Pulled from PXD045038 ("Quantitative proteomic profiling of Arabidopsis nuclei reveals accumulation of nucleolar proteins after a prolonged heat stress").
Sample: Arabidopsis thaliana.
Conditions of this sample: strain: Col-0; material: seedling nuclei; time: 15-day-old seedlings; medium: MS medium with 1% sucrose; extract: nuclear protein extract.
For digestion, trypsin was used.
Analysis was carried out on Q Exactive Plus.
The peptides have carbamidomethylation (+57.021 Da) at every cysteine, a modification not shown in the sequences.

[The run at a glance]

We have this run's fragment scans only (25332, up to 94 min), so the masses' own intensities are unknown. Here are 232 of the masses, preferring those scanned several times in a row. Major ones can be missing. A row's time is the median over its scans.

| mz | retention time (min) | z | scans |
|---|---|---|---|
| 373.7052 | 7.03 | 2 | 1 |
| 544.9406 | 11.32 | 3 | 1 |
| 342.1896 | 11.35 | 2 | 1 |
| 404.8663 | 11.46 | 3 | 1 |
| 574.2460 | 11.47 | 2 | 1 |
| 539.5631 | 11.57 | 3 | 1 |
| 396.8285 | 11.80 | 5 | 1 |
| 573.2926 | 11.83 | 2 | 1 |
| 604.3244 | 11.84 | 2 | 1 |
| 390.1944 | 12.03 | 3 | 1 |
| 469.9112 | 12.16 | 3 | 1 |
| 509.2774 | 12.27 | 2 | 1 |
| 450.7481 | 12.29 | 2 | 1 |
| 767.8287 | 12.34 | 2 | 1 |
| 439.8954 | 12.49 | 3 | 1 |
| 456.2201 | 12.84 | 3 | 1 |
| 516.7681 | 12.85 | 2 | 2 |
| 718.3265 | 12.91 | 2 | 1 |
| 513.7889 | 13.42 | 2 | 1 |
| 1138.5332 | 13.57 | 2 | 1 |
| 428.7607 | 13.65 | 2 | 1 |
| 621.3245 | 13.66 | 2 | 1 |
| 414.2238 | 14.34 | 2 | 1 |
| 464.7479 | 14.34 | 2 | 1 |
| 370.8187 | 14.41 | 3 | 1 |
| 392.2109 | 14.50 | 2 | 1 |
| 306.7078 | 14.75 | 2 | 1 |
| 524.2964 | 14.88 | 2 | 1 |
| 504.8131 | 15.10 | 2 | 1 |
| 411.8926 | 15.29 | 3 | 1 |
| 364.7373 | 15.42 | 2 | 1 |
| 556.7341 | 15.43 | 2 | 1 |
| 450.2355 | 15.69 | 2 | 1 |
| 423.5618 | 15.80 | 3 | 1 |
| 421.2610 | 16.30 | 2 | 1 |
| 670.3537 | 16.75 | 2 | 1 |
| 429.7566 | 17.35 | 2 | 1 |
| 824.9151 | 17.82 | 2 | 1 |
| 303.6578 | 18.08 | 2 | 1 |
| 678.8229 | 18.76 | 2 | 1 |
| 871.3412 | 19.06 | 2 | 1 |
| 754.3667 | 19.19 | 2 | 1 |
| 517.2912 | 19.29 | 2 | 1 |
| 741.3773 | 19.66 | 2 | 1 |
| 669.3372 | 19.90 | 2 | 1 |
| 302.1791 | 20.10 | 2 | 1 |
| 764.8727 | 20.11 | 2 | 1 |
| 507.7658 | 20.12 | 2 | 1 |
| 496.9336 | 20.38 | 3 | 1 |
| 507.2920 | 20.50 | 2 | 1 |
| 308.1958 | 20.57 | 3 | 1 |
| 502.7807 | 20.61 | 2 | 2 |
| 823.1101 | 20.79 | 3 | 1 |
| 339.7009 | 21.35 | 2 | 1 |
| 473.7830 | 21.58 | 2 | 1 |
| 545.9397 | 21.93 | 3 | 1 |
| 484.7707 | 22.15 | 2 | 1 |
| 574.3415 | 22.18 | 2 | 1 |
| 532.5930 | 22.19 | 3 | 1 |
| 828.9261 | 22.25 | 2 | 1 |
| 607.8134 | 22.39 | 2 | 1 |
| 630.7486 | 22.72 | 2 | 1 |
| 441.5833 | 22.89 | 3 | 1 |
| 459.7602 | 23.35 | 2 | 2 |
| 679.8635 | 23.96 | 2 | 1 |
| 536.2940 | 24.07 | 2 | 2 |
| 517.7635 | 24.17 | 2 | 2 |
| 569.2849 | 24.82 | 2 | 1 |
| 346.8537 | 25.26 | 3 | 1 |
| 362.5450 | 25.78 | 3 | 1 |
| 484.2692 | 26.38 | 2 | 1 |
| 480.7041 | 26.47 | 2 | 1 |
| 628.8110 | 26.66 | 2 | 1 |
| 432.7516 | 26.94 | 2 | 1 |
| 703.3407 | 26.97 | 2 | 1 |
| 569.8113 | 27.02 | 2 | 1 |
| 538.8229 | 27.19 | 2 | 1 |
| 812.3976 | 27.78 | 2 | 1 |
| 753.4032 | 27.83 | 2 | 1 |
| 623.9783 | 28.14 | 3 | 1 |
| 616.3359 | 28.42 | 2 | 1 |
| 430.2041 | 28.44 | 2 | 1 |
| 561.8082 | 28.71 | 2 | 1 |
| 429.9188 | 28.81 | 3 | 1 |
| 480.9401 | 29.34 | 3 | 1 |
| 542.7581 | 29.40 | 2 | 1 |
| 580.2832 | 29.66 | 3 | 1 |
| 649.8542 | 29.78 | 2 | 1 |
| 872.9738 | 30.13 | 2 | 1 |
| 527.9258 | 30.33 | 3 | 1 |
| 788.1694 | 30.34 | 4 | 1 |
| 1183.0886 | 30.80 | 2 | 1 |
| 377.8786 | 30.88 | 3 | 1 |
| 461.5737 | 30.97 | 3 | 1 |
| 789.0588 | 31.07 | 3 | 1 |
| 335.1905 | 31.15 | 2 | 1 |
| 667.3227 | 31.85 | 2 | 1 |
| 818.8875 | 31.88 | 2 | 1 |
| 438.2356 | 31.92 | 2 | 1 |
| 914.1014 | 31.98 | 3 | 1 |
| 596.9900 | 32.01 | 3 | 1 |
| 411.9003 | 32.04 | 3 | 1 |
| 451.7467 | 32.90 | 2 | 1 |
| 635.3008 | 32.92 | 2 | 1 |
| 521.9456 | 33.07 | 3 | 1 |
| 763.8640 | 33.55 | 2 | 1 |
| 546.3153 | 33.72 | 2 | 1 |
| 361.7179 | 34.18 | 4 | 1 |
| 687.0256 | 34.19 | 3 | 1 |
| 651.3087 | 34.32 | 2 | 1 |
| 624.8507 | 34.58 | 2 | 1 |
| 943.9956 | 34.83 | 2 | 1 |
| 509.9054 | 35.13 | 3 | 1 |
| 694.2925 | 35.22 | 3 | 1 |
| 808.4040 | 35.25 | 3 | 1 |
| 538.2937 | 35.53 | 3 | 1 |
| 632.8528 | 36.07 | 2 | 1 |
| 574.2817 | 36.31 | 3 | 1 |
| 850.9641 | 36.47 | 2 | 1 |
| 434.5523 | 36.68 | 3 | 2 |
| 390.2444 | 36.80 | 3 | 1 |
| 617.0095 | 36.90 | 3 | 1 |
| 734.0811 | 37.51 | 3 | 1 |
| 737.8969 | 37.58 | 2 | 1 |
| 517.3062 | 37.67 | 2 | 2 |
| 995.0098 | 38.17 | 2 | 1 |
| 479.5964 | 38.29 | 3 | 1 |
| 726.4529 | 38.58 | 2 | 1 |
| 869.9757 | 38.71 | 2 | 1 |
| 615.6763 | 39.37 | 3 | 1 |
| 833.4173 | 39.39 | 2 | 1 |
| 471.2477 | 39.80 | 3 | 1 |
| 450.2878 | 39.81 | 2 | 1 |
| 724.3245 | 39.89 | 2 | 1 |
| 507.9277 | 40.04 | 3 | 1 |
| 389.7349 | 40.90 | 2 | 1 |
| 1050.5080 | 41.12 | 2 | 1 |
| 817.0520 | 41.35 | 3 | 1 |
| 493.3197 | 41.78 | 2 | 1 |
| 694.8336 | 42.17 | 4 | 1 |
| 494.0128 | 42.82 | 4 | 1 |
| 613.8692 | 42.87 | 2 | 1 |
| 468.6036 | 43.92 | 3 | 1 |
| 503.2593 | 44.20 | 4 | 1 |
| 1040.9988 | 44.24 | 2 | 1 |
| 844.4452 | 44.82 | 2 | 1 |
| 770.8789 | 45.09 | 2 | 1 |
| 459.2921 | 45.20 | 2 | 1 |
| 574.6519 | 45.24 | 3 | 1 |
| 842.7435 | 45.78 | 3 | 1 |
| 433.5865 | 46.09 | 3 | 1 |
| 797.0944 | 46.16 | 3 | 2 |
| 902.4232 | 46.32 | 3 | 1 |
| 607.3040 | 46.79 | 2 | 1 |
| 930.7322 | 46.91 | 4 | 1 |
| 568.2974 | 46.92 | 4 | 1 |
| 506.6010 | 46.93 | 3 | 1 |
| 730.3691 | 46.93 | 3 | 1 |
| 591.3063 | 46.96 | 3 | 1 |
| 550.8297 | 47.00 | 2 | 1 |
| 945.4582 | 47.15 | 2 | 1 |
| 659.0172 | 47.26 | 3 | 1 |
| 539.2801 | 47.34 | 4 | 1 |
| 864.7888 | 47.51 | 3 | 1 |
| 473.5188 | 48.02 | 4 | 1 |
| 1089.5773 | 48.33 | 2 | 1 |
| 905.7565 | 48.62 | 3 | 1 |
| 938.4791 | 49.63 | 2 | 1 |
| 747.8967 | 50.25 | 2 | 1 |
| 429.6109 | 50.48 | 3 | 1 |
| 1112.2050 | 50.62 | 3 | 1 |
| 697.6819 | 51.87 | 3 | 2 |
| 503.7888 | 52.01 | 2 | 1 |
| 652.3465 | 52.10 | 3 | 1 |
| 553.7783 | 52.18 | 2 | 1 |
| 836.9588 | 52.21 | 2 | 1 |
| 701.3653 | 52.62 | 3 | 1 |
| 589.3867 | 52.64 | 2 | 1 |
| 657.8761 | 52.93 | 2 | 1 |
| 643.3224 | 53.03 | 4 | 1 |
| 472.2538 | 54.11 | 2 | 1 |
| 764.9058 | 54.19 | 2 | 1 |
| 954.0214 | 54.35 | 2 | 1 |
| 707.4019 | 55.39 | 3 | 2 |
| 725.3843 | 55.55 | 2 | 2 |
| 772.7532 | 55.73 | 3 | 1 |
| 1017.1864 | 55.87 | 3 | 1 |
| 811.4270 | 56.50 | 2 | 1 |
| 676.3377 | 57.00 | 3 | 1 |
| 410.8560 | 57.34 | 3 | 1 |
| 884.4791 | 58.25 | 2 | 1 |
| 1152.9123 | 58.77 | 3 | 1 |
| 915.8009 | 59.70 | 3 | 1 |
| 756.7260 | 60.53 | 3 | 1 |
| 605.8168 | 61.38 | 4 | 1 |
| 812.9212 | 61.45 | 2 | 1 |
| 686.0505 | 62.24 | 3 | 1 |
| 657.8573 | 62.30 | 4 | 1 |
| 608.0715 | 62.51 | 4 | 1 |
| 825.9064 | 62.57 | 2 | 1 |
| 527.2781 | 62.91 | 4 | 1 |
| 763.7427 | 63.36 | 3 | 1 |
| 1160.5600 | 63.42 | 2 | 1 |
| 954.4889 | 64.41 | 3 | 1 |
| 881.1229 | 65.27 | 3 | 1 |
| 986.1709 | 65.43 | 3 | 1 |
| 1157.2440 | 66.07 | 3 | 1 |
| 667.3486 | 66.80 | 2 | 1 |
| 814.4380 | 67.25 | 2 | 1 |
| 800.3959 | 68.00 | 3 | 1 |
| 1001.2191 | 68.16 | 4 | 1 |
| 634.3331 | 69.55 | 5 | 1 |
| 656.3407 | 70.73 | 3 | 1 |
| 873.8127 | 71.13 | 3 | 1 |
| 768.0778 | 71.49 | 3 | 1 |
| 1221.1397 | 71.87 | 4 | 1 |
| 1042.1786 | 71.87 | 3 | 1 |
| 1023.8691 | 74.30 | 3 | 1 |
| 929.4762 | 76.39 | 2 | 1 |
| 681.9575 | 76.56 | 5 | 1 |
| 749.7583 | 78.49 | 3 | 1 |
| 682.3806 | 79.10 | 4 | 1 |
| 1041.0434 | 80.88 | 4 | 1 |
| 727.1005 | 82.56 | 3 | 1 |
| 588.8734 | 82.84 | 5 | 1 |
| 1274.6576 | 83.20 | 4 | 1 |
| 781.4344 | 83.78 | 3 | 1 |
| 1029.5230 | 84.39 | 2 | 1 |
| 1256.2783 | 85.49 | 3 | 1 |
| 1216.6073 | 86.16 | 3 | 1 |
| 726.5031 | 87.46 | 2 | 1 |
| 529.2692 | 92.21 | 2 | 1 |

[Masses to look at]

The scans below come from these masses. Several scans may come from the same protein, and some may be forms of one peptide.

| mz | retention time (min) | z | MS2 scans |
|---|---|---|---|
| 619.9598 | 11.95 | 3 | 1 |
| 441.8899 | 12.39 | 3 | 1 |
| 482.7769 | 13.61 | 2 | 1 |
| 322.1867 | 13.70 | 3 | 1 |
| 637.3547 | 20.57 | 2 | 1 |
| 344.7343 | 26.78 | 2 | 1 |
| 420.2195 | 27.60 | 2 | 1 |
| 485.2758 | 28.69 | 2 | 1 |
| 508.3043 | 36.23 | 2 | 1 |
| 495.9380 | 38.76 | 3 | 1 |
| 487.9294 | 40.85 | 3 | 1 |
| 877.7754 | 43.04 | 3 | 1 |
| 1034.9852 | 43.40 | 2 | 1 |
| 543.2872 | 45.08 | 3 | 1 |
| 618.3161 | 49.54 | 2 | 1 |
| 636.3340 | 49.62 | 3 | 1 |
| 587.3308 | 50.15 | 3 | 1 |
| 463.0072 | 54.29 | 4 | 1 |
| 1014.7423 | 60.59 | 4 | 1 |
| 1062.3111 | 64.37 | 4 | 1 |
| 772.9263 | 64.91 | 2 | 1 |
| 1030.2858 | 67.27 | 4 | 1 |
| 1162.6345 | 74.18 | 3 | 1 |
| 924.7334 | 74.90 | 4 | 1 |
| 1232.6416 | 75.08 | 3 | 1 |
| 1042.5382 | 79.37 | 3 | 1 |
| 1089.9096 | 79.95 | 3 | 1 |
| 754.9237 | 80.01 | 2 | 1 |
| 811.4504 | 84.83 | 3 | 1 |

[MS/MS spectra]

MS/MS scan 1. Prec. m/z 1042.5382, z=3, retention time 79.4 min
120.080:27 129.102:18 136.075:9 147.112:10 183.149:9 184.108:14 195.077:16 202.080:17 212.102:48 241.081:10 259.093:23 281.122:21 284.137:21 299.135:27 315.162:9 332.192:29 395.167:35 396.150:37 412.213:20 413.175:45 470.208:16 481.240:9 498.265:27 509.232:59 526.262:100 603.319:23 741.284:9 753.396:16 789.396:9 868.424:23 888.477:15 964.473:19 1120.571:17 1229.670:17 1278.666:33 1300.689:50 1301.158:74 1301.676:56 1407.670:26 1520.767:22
Ions assigned: 120.080 immonium F; 129.102 y1-H2O; 147.112 y1; 184.108 a2; 195.077 b2-NH3; 202.080 internal SN; 212.102 b2; 281.122 b3-H2O; 284.137 internal PW; 299.135 b3; 315.162 y4-NH3; 332.192 y4; 395.167 b4-H2O; 396.150 b4-NH3; 413.175 b4; 498.265 a5; 509.232 b5-NH3; 526.262 b5; 603.319 y6; 964.473 y9; 1120.571 y11; 1278.666 b12; 1300.689 y25 2+; 1407.670 y14; 1520.767 y15
Rank 1: NPSNLPWGELGIDLVIEGTGVFVDRDGAGK, fairly confident

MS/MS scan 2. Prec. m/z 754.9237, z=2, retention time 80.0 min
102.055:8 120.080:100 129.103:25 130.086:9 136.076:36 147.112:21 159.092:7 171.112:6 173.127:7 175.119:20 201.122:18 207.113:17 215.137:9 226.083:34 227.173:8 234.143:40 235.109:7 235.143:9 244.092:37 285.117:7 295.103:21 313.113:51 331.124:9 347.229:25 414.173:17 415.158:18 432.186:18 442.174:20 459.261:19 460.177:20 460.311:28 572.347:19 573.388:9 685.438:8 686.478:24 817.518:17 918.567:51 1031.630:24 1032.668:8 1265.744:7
Ions assigned: 102.055 a1; 120.080 immonium F; 129.103 y1-H2O; 130.086 y1-NH3; 147.112 y1; 173.127 internal LS-CO; 201.122 internal LS; 207.113 internal SF-CO; 215.137 internal LT; 226.083 b2-H2O; 227.173 internal LL; 234.143 y2; 235.109 internal SF; 244.092 b2; 313.113 b3-H2O; 331.124 b3; 347.229 y3; 459.261 internal LTML; 460.177 b4-H2O; 460.311 y4; 686.478 y6; 817.518 y7; 918.567 y8; 1265.744 y11
Rank 1: ENSFLTMLLLLSK, confident

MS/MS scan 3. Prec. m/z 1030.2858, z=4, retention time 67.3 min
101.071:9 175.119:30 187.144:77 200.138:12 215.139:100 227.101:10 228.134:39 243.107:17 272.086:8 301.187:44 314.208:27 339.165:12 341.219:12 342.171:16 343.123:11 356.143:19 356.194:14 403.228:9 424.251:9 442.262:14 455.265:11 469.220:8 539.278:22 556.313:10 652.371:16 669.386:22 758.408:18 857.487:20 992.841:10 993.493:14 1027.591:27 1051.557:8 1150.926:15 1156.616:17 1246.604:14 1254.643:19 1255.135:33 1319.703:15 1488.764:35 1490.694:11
Ions assigned: 101.071 immonium Q; 175.119 y1; 187.144 a2; 200.138 internal VQ-CO; 215.139 b2; 227.101 internal PE; 228.134 internal VQ; 243.107 internal QN; 314.208 b3; 341.219 internal LVQ; 356.143 internal PEE; 356.194 internal QNL; 403.228 y3; 424.251 b4-H2O; 442.262 b4; 539.278 b5-NH3; 556.313 b5; 652.371 b6-NH3; 669.386 b6; 758.408 y6; 857.487 y7; 992.841 y25 3+; 1027.591 y9; 1156.616 y10; 1254.643 y21 2+; 1255.135 y21 2+ isotope; 1319.703 y11; 1488.764 y25 2+
Rank 1: TLVQNLLDSSAPEELPNHLTLHTFQYEGLVNQIIDR, fairly confident

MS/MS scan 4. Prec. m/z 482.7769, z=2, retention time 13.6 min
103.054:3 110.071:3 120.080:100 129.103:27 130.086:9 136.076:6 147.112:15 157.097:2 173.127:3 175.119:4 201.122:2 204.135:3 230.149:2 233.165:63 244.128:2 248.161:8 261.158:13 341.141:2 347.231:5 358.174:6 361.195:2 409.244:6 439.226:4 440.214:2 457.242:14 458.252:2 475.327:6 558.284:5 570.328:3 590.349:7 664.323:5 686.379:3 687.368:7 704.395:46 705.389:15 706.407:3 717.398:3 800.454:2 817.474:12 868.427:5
Ions assigned: 120.080 immonium F; 129.103 y1-H2O; 130.086 y1-NH3; 147.112 y1; 173.127 internal VT-CO; 201.122 internal VT; 230.149 y2-H2O; 233.165 a2; 244.128 internal DK; 248.161 y2; 261.158 b2; 347.231 y3; 358.174 b3-NH3; 409.244 y7 2+; 457.242 internal NDKV; 475.327 y4; 590.349 y5; 686.379 y6-H2O; 687.368 y6-NH3; 704.395 y6; 717.398 b6; 800.454 y7-NH3; 817.474 y7
Rank 1: FLNDKVTK, confident

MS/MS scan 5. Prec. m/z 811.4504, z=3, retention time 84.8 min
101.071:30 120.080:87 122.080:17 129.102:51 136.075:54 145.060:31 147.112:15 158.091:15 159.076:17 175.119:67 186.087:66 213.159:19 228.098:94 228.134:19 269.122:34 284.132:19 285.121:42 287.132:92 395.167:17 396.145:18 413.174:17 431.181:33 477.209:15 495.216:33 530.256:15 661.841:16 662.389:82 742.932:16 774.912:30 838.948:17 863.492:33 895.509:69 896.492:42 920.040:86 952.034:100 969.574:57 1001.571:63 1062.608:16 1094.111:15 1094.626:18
Ions assigned: 101.071 immonium Q; 120.080 immonium F; 145.060 b2; 158.091 y1-NH3; 159.076 internal TG; 175.119 y1; 186.087 internal GQ; 213.159 internal VL; 228.098 b3-H2O; 228.134 internal QV; 269.122 internal TGQ-H2O; 285.121 b4-H2O; 287.132 internal TGQ; 413.174 b5-H2O; 431.181 b5; 530.256 b6; 661.841 y10 2+; 662.389 y5; 774.912 y12 2+; 838.948 y13 2+; 863.492 y14-CH4SO 2+; 895.509 y14 2+; 920.040 y15-CH4SO 2+; 952.034 y15 2+; 969.574 y16-CH4SO 2+; 1001.571 y16 2+; 1094.111 y18 2+
Rank 1: GSTGQVLLQLLEM(+15.99)RLDNILFR, fairly confident

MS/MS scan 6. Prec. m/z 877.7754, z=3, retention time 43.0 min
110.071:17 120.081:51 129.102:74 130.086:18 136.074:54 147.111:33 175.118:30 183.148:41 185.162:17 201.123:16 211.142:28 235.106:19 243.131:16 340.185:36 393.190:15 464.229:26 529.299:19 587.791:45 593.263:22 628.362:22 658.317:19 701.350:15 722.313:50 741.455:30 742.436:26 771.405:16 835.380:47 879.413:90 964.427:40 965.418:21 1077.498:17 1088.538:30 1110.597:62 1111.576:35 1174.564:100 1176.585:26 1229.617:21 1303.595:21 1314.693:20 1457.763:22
Ions assigned: 175.118 y1; 340.185 internal EPL; 393.190 y3; 464.229 y4; 529.299 b5; 587.791 y10 2+; 593.263 y5; 628.362 b6; 658.317 y6-CH4SO; 722.313 y6; 741.455 b7; 835.380 y7; 964.427 y8; 1077.498 y9; 1111.576 b21-NH3 2+; 1174.564 y10; 1229.617 b12; 1303.595 y11; 1457.763 b14
Rank 1: AKDTIVLSTGENVEPLEIEEAAM(+15.99)R, confident

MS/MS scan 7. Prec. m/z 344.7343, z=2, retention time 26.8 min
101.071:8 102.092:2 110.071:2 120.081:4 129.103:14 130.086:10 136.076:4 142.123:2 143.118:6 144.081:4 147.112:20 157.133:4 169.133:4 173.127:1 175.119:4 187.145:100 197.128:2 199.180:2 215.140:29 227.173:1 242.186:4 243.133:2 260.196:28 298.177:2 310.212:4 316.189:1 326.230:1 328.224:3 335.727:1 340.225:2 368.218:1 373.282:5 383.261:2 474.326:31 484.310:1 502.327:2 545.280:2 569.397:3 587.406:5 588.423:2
Ions assigned: no ion series assigned
Rank 1: no confident match

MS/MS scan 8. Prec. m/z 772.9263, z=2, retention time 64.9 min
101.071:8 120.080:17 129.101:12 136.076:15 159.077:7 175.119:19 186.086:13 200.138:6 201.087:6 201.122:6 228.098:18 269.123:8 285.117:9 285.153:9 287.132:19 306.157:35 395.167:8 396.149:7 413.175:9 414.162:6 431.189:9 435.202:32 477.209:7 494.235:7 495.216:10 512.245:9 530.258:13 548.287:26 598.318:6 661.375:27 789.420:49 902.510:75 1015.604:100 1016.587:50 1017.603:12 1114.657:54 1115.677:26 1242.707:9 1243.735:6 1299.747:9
Relative to scan 5, this peptide measures about 887.49 Da lighter. Recurring here: scan 5's b5, b6 and y1.
Ions assigned: 101.071 immonium Q; 159.077 internal TG; 175.119 y1; 186.086 internal GQ; 228.098 b3-H2O; 285.117 b4-H2O; 306.157 y2; 413.175 b5-H2O; 414.162 b5-NH3; 431.189 b5; 435.202 y3; 512.245 b6-H2O; 530.258 b6; 548.287 y4; 661.375 y5; 789.420 y6; 902.510 y7; 1015.604 y8; 1114.657 y9; 1242.707 y10; 1299.747 y11
Rank 1: GSTGQVLLQLLEMR, confident

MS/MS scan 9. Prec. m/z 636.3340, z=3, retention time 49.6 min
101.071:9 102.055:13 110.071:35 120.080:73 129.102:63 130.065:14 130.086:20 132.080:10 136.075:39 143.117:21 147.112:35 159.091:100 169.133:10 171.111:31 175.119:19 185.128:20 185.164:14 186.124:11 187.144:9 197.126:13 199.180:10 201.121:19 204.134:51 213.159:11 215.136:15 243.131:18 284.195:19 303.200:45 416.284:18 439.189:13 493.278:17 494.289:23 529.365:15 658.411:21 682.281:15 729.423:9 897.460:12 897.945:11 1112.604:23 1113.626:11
Ions assigned: 102.055 immonium E; 110.071 immonium H; 129.102 y1-H2O; 130.086 y1-NH3; 143.117 a2; 147.112 y1; 159.091 immonium W; 171.111 b2; 185.164 internal IV-CO; 186.124 y2-H2O; 204.134 y2; 213.159 internal IV; 215.136 internal EL-CO; 243.131 internal EL; 303.200 y3; 416.284 y4; 439.189 internal AEHT; 529.365 y5; 658.411 y6; 897.460 y16 2+; 1112.604 y10
Rank 1: LGWAEHTPDELELIVGK, confident

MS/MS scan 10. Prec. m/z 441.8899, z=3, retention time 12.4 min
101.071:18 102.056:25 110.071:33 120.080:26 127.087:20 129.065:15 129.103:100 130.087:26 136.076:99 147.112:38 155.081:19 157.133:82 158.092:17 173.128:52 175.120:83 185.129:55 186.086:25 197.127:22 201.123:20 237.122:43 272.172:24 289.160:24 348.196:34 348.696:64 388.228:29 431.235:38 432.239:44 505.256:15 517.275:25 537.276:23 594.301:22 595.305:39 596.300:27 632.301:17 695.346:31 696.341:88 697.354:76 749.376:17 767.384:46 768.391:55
Ions assigned: 102.056 immonium E; 136.076 immonium Y; 158.092 y1-NH3; 175.120 y1; 289.160 y2; 388.228 y3; 517.275 y4; 632.301 y5
Rank 1: KIYGETDEVNR, confident

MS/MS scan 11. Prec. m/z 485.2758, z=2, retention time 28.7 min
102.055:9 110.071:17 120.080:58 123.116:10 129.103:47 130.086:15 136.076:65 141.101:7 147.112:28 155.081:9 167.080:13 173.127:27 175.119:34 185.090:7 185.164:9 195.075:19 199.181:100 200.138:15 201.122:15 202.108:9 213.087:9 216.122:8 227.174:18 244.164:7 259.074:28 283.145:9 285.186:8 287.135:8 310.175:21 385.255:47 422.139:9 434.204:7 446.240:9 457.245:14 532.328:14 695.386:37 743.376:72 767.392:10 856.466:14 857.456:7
Ions assigned: 120.080 immonium F; 129.103 y1-H2O; 130.086 y1-NH3; 136.076 immonium Y; 147.112 y1; 199.181 a2; 227.174 b2; 287.135 internal GASA; 310.175 y2; 457.245 y3; 743.376 y7; 856.466 y8
Rank 1: IIGASAFYK, confident

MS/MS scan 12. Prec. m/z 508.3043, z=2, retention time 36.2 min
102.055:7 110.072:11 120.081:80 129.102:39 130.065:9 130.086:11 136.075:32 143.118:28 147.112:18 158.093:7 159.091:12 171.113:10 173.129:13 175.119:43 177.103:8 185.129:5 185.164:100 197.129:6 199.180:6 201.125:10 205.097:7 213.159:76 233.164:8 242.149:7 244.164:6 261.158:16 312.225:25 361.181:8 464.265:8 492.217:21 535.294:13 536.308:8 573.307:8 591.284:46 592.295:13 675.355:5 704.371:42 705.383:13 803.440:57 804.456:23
Ions assigned: 158.093 y1-NH3; 175.119 y1; 185.164 a2; 213.159 b2; 312.225 b3; 361.181 y3; 492.217 y4; 591.284 y5; 704.371 y6; 803.440 y7
Rank 1: LVVIVMADR, confident

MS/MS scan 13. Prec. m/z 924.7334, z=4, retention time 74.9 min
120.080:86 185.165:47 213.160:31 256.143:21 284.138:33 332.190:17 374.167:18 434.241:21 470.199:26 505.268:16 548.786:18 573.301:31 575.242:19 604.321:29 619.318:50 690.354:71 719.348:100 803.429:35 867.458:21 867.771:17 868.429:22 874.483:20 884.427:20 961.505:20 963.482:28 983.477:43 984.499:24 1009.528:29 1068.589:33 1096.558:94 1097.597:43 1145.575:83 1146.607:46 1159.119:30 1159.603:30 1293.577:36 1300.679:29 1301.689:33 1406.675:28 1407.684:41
Compared with scan 1, the neutral mass is about 570.31 Da heavier. Recurring here: scan 1's y4, y14 and y25 2+. Shifted by that mass: that scan's b4 to 983.477 (b9 here), b5 to 1096.558 (b10 here).
Ions assigned: 120.080 immonium F; 185.165 a2; 213.160 b2; 256.143 internal PW-CO; 284.138 internal PW; 332.190 y4; 470.199 internal PWGE; 548.786 b10 2+; 690.354 b12 2+; 867.458 y25 3+; 868.429 b16 2+; 983.477 b9; 1009.528 y20 2+; 1096.558 b10; 1159.119 y23 2+; 1300.679 y25 2+; 1407.684 y14
Rank 1: IVSDRNPSNLPWGELGIDLVIEGTGVFVDRDGAGK, tentative

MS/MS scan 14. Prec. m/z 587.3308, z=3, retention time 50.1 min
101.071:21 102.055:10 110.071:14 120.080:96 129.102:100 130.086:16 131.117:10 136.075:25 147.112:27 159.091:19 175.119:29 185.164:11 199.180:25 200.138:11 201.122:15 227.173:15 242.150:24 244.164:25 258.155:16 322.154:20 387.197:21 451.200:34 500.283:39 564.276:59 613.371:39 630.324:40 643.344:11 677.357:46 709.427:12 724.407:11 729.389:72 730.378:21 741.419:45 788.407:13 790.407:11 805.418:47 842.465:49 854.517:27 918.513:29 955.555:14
Ions assigned: 101.071 immonium Q; 102.055 immonium E; 120.080 b3-H2O 2+; 175.119 y1; 199.180 internal LL-CO; 200.138 b2; 227.173 internal LL; 242.150 internal LQ; 258.155 y2-CH4SO; 322.154 y2; 387.197 y3-CH4SO; 451.200 y3; 500.283 y4-CH4SO; 564.276 y4; 630.324 b7; 677.357 y5; 729.389 b8; 741.419 y6-CH4SO; 788.407 y6-NH3; 805.418 y6; 842.465 b9; 918.513 y7; 955.555 b10
Rank 1: AKGSTGQVLLQLLEM(+15.99)R, confident

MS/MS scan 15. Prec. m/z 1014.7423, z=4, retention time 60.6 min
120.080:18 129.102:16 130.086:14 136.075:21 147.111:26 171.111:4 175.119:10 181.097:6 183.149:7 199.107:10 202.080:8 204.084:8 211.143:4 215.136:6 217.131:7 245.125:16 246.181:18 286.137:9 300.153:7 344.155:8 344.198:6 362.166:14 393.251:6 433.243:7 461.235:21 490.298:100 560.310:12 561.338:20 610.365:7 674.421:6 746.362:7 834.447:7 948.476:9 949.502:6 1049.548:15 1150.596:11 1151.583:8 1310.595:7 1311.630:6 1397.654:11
Ions assigned: 120.080 immonium F; 129.102 y1-H2O; 130.086 y1-NH3; 136.075 immonium Y; 147.111 y1; 171.111 internal PT-CO; 181.097 internal PT-H2O; 183.149 internal IP-CO; 199.107 internal PT; 202.080 internal SN; 211.143 internal IP; 246.181 y2; 286.137 b3; 344.198 internal PFV; 393.251 y3; 461.235 internal PTYV; 490.298 y4; 560.310 internal PTYVV; 561.338 y5; 674.421 y6; 746.362 b7; 834.447 y7; 948.476 y17 2+; 1049.548 y9; 1150.596 y10; 1397.654 y12
Rank 1: GDIPTYVVGVNAELYSHEDTIISNASCTTNCLAPFVK, fairly confident

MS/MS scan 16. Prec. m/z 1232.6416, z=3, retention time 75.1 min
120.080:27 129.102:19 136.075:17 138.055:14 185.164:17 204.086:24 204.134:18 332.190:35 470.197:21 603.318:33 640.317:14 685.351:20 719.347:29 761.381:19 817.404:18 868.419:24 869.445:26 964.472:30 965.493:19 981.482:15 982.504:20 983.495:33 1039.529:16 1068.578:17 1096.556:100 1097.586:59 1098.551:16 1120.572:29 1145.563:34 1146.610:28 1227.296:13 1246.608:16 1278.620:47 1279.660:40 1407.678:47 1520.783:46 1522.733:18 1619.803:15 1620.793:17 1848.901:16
Compared with scan 1, this peptide measures about 570.31 Da heavier. The peaks in common include scan 1's y4, y6, y9, y11, y14 and y15. Shifted by that mass: that scan's b3 to 869.445 (b8 here), b4 to 983.495 (b9 here), b5 to 1096.556 (b10 here).
Ions assigned: 120.080 immonium F; 129.102 y1-H2O; 185.164 a2; 204.134 y2; 332.190 y4; 603.318 y6; 685.351 b6; 817.404 y8; 869.445 b8; 964.472 y9; 965.493 b9-H2O; 982.504 b18 2+; 983.495 b9; 1068.578 a10; 1096.556 b10; 1120.572 y11; 1278.620 y13; 1279.660 b24-H2O 2+; 1407.678 y14; 1520.783 y15; 1619.803 y16; 1620.793 y16 isotope
Rank 1: IVSDRNPSNLPWGELGIDLVIEGTGVFVDRDGAGK, fairly confident

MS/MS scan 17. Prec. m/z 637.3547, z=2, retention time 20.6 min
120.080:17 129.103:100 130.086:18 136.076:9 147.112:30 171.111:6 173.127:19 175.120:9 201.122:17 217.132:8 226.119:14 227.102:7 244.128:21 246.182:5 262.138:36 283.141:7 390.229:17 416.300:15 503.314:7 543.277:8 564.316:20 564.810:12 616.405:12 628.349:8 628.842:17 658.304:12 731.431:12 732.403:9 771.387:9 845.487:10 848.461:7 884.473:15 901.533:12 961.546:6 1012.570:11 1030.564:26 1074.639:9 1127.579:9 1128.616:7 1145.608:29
Ions assigned: 129.103 y1-H2O; 130.086 y1-NH3; 147.112 y1; 171.111 internal GI; 226.119 b2-H2O; 227.102 b2-NH3; 244.128 b2; 262.138 y2; 390.229 y3; 503.314 y4; 543.277 b5; 616.405 y5; 628.349 precursor-H2O 2+; 628.842 precursor-NH3 2+; 658.304 b6; 731.431 y6; 771.387 b7; 884.473 b8; 901.533 y8; 1012.570 b9; 1030.564 y9; 1127.579 b10; 1145.608 y10
Rank 1: KDEGIDLLKDK, confident

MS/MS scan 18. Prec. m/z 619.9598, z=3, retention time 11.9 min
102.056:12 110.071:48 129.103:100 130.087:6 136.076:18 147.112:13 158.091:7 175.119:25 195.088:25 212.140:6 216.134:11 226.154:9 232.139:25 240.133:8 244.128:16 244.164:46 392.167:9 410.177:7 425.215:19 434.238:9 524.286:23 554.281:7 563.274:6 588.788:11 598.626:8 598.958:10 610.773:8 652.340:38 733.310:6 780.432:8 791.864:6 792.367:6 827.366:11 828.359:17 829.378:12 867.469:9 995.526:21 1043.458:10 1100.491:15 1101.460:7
Ions assigned: 102.056 immonium E; 136.076 immonium Y; 158.091 y1-NH3; 175.119 y1; 212.140 b2-CH4SO; 425.215 y3; 434.238 y7 2+; 524.286 y4; 554.281 y9-H2O 2+; 563.274 y9 2+; 598.626 precursor-CH4SO 3+; 598.958 precursor-CH4SO 3+ isotope; 652.340 y5; 733.310 b6; 780.432 y6; 791.864 y13 2+; 792.367 y13 2+ isotope; 867.469 y7
Rank 1: KM(+15.99)NEVDEESKQVSYR, confident

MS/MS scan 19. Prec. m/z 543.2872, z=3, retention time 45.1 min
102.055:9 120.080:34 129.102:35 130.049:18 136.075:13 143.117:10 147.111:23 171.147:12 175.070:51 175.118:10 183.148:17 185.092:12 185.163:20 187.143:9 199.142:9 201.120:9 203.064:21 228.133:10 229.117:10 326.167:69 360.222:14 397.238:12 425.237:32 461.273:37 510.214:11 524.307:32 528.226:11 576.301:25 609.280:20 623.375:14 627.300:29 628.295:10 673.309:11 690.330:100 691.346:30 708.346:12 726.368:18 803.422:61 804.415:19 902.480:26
Ions assigned: 129.102 y1-H2O; 147.111 y1; 171.147 internal VV-CO; 175.070 a2; 185.092 internal SP; 199.142 internal VV; 201.120 internal LD-CO; 203.064 b2; 228.133 internal IN; 229.117 internal LD; 326.167 internal PLD; 360.222 y4; 425.237 internal PLDV; 461.273 y5; 510.214 b5-H2O; 524.307 internal PLDVV; 528.226 b5; 576.301 y6; 609.280 b6-H2O; 623.375 internal PLDVVV; 627.300 b6; 673.309 y7-NH3; 690.330 y7; 708.346 b7-H2O; 726.368 b7; 803.422 y8; 902.480 y9
Rank 1: DSPLDVVVINDTGGVK, confident

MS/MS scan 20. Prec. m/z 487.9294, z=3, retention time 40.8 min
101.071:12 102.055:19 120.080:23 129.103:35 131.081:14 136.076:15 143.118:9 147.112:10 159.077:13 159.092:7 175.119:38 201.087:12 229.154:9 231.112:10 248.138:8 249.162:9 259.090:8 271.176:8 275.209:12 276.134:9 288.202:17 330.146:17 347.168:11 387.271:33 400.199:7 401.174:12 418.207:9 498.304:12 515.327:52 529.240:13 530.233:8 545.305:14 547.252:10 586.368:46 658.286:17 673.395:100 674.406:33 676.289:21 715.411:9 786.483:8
Ions assigned: 101.071 a1; 102.055 immonium E; 120.080 immonium F; 131.081 internal SA-CO; 159.077 internal SA; 175.119 y1; 201.087 internal AE; 248.138 a2; 259.090 internal EE; 271.176 y2-NH3; 276.134 b2; 288.202 y2; 330.146 b3-NH3; 347.168 b3; 387.271 y3; 400.199 b4-H2O; 401.174 b4-NH3; 418.207 b4; 498.304 y4-NH3; 515.327 y4; 529.240 b5-H2O; 530.233 b5-NH3; 547.252 b5; 586.368 y5; 658.286 b6-H2O; 673.395 y6; 676.289 b6; 786.483 y7
Rank 1: QFAAEEISAQVLR, confident

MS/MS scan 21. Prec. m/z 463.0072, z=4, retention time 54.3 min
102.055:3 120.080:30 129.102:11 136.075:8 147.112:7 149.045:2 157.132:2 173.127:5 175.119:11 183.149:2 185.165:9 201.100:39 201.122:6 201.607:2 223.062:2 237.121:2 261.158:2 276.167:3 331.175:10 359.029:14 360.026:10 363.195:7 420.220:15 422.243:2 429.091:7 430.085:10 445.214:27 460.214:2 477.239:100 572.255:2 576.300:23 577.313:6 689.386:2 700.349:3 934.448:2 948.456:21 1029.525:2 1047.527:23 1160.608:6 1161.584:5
Ions assigned: 102.055 immonium E; 120.080 immonium F; 173.127 a2; 175.119 y1; 201.122 b2; 201.607 y4-H2O 2+; 276.167 y2; 363.195 y3; 420.220 y4; 460.214 y5-NH3; 477.239 y5; 576.300 y6; 689.386 y7; 948.456 b8; 1029.525 b9-H2O; 1047.527 b9; 1160.608 b10
Rank 1: LSFKDIDEVILVGGSTR, confident

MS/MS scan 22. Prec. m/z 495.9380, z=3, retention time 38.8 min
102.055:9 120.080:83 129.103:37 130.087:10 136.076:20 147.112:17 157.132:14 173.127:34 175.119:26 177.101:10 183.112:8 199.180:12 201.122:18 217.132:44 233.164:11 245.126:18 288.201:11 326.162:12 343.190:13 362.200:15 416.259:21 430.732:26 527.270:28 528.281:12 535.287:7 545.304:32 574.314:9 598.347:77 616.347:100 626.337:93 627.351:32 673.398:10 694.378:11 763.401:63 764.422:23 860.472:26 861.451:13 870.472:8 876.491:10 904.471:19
Ions assigned: 102.055 immonium E; 120.080 immonium F; 175.119 y1; 217.132 internal PF-CO; 245.126 internal PF; 288.201 y2; 326.162 b2-NH3; 343.190 b2; 362.200 b6 2+; 416.259 y3; 430.732 y7 2+; 527.270 b4; 528.281 y4-NH3; 545.304 y4; 598.347 a5; 616.347 y5; 626.337 b5; 763.401 y6; 860.472 y7; 870.472 b7
Rank 1: WRPSVPFAEQLR, confident

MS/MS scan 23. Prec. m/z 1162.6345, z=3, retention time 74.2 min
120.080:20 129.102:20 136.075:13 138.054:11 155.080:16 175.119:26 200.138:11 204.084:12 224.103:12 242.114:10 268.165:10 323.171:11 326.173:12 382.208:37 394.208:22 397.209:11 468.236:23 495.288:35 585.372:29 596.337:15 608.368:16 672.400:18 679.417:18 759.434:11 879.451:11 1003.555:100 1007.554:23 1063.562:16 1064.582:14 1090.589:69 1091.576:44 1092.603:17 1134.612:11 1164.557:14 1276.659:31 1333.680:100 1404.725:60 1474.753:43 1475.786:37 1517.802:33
Ions assigned: 120.080 immonium F; 155.080 b2; 175.119 y1; 200.138 internal AK; 224.103 b3-H2O; 242.114 b3; 268.165 internal PGL; 323.171 b4-H2O; 326.173 internal PDI; 382.208 internal PGLN; 394.208 b5-H2O; 397.209 internal GPEI; 495.288 internal PGLNI; 585.372 y5; 672.400 y6; 759.434 y7; 879.451 b10; 1003.555 y9; 1007.554 b11; 1090.589 y10; 1276.659 y11; 1333.680 y12; 1404.725 y13; 1517.802 y14
Rank 1: GPSVAGPEIAKPDIAAPGLNILAGWSPFSSPSLLR, fairly confident

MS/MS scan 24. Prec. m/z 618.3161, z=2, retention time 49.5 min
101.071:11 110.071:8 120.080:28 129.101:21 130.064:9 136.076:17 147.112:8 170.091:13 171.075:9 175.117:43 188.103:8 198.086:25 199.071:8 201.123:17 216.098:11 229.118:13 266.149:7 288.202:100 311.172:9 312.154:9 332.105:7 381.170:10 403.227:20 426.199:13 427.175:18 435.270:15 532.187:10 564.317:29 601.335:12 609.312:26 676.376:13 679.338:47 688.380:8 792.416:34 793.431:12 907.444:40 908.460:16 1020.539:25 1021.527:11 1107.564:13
Ions assigned: 101.071 a1; 120.080 immonium F; 175.117 y1; 188.103 a2; 198.086 b2-H2O; 199.071 b2-NH3; 201.123 internal SL; 216.098 b2; 229.118 internal LD; 288.202 y2; 311.172 b3-H2O; 312.154 b3-NH3; 426.199 b4-H2O; 427.175 b4-NH3; 435.270 y3; 564.317 y4; 609.312 precursor-H2O 2+; 679.338 y5; 792.416 y6; 907.444 y7; 1020.539 y8; 1107.564 y9
Rank 1: QSLDLDEFLR, confident

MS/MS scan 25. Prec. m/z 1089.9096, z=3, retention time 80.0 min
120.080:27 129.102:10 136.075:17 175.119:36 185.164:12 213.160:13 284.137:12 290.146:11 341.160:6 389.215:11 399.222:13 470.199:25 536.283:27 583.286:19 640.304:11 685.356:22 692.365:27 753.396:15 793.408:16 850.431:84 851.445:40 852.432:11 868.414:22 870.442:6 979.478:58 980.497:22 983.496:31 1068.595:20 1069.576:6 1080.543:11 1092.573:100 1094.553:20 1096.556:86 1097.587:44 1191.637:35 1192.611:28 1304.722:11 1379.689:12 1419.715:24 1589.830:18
Compared with scan 16, the neutral mass is about 428.20 Da lighter. Shared peaks include scan 16's b6, b9 and b10. Moved by the same mass: scan 16's y6 to 175.119 (y1 here), y8 to 389.215 (y3 here), y9 to 536.283 (y4 here), y11 to 692.365 (y6 here), y13 to 850.431 (y8 here).
Ions assigned: 120.080 immonium F; 175.119 y1; 185.164 a2; 213.160 b2; 284.137 internal PW; 290.146 y2; 341.160 internal PWG; 389.215 y3; 399.222 internal LGID; 536.283 y4; 583.286 internal PWGEL; 685.356 b6; 692.365 y6; 793.408 y7; 850.431 y8; 851.445 b8-H2O; 852.432 b8-NH3; 979.478 y9; 983.496 b9; 1092.573 y10; 1096.556 b10; 1191.637 y11; 1304.722 y12; 1379.689 b12; 1419.715 b13-NH3; 1589.830 y15
Rank 1: IVSDRNPSNLPWGELGIDLVIEGTGVFVDR, confident

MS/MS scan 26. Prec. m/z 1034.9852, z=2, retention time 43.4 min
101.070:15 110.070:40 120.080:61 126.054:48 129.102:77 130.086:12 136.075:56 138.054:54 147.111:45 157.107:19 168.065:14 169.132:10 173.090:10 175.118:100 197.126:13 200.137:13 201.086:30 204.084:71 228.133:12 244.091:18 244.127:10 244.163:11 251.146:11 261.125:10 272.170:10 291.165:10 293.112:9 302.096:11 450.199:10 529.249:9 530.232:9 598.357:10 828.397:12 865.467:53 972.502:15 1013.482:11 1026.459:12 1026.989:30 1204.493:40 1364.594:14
Ions assigned: no ion series assigned
Rank 1: unknown

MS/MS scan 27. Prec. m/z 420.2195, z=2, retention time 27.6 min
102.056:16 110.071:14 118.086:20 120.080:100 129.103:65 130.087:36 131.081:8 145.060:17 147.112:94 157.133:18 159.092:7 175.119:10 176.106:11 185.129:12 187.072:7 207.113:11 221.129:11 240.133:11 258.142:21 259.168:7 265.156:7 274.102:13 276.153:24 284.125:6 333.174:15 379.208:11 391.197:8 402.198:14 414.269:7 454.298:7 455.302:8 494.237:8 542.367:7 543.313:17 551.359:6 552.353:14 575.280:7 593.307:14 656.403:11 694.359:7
Ions assigned: 118.086 y1; 120.080 immonium F; 265.156 y2; 391.197 b3; 575.280 b5
Rank 1: FKDPSFV, leaning

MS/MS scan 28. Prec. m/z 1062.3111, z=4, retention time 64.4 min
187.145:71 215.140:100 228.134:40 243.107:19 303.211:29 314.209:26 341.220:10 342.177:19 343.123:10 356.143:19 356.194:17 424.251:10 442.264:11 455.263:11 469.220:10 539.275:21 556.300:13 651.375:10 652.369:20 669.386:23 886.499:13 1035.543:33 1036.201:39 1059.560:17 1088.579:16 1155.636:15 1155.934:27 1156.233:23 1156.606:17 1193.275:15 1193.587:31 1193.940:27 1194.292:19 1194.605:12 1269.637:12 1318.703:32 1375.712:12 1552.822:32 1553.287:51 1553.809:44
Compared with scan 3, this peptide measures about 128.10 Da heavier. Recurring here: scan 3's b2, b3, b4, b5 and b6. Shifted by that mass, divided by the ion's charge: that scan's y6 to 886.499 (y7 here), y21 2+ to 1318.703 (y22 2+ here), y25 2+ to 1552.822 (y26 2+ here), y25 3+ to 1035.543 (y26 3+ here).
Ions assigned: 187.145 a2; 215.140 b2; 228.134 internal VQ; 243.107 internal QN; 303.211 y2; 314.209 b3; 342.177 internal VQN; 356.143 internal PEE; 356.194 internal QNL; 424.251 b4-H2O; 442.264 b4; 539.275 b5-NH3; 556.300 b5; 651.375 b6-H2O; 652.369 b6-NH3; 669.386 b6; 886.499 y7; 1035.543 y26 3+; 1193.275 y31 3+; 1318.703 y22 2+; 1552.822 y26 2+
Rank 1: TLVQNLLDSSAPEELPNHLTLHTFQYEGLVNQIIDRK, fairly confident

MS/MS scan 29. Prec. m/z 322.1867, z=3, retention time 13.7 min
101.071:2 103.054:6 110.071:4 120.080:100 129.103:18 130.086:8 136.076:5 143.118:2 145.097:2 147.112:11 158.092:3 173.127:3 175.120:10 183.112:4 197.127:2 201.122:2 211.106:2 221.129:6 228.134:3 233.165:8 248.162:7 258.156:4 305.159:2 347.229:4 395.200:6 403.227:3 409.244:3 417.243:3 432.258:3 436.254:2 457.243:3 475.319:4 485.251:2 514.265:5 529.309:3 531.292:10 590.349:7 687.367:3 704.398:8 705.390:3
The same neutral mass as scan 4, in a different charge state and at about the same time. The peaks in common include that scan's y1, y2, y3, y4, y5, y6 and y7 2+.
Ions assigned: 120.080 immonium F; 129.103 y1-H2O; 130.086 y1-NH3; 147.112 y1; 173.127 internal VT-CO; 183.112 internal VT-H2O; 201.122 internal VT; 228.134 internal LN; 233.165 a2; 248.162 y2; 347.229 y3; 409.244 y7 2+; 457.243 internal NDKV; 475.319 y4; 590.349 y5; 687.367 y6-NH3; 704.398 y6
Rank 1: FLNDKVTK, confident

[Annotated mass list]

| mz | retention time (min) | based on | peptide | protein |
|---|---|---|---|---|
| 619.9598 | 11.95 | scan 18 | KM(+15.99)NEVDEESKQVSYR | HSP70-6 |
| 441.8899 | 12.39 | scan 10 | KIYGETDEVNR | CHLM |
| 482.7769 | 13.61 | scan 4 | FLNDKVTK | HSP70-6 (or a close relative) |
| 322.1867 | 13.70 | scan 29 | FLNDKVTK | HSP70-6 (or a close relative) |
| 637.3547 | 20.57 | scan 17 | KDEGIDLLKDK | HSP70-6 (or a close relative) |
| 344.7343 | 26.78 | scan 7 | unlabelled | - |
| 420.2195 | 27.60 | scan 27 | FKDPSFV (uncertain) | F19P19.12, if the peptide is right |
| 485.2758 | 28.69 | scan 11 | IIGASAFYK | SBTI1.1 |
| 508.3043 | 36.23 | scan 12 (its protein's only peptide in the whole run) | LVVIVMADR | ENODL9 (rests on one peptide) |
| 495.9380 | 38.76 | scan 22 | WRPSVPFAEQLR | F19P19.12 |
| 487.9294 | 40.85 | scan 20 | QFAAEEISAQVLR | HSP70-6 (or a close relative) |
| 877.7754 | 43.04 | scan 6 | AKDTIVLSTGENVEPLEIEEAAM(+15.99)R | AAE15 (or a close relative) |
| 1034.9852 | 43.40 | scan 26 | unlabelled | - |
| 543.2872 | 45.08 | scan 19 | DSPLDVVVINDTGGVK | GAPA2 |
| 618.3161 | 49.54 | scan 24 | QSLDLDEFLR | CML44 |
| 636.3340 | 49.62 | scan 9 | LGWAEHTPDELELIVGK | CML44 |
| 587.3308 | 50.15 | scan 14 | AKGSTGQVLLQLLEM(+15.99)R | rps4 |
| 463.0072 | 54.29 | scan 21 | LSFKDIDEVILVGGSTR | HSP70-6 (or a close relative) |
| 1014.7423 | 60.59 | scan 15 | GDIPTYVVGVNAELYSHEDTIISNASCTTNCLAPFVK | GAPA2 |
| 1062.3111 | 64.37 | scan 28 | TLVQNLLDSSAPEELPNHLTLHTFQYEGLVNQIIDRK | rps4 |
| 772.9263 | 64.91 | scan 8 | GSTGQVLLQLLEMR | rps4 |
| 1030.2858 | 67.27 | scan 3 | TLVQNLLDSSAPEELPNHLTLHTFQYEGLVNQIIDR | rps4 |
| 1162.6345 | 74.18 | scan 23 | GPSVAGPEIAKPDIAAPGLNILAGWSPFSSPSLLR | SBTI1.1 |
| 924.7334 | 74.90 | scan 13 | IVSDRNPSNLPWGELGIDLVIEGTGVFVDRDGAGK (uncertain) | GAPA2, if the peptide is right |
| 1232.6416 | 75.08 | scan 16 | IVSDRNPSNLPWGELGIDLVIEGTGVFVDRDGAGK | GAPA2 |
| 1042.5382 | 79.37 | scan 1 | NPSNLPWGELGIDLVIEGTGVFVDRDGAGK | GAPA2 |
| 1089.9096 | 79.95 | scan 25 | IVSDRNPSNLPWGELGIDLVIEGTGVFVDR | GAPA2 |
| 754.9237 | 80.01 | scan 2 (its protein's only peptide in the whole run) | ENSFLTMLLLLSK | KING1 (rests on one peptide) |
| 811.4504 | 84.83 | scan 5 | GSTGQVLLQLLEM(+15.99)RLDNILFR | rps4 |

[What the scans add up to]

- Scans 1, 15, 16, 19 and 25: 5 peptides of Glyceraldehyde-3-phosphate dehydrogenase GAPA2, chloroplastic (GAPA2, Q9LPW0). These scans cover residues 88-103, 139-173 and 190-226 of its 399 residues. Scan 13 may belong here too.
- Scans 3, 5, 8, 14 and 28: 5 peptides of Small ribosomal subunit protein uS4c (rps4, P56799). These scans cover residues 75-97 and 146-182 of its 201 residues.
- Scans 4, 17, 18, 20, 21 and 29: 5 peptides of Heat shock 70 kDa protein 6, chloroplastic (HSP70-6, Q9STW6). These scans cover residues 152-166, 185-197, 206-213, 317-327 and 400-416 of its 718 residues. 4 of the peptides could also come from a close relative.
- Scans 9 and 24: 2 peptides of Probable calcium-binding protein CML44 (CML44, Q9LPK5). These scans cover residues 38-64 of its 155 residues.
- Scans 11 and 23: 2 peptides of Subtilisin-like protease SBT1.1 (SBTI1.1, Q84WS0). These scans cover residues 193-201 and 503-537 of its 774 residues.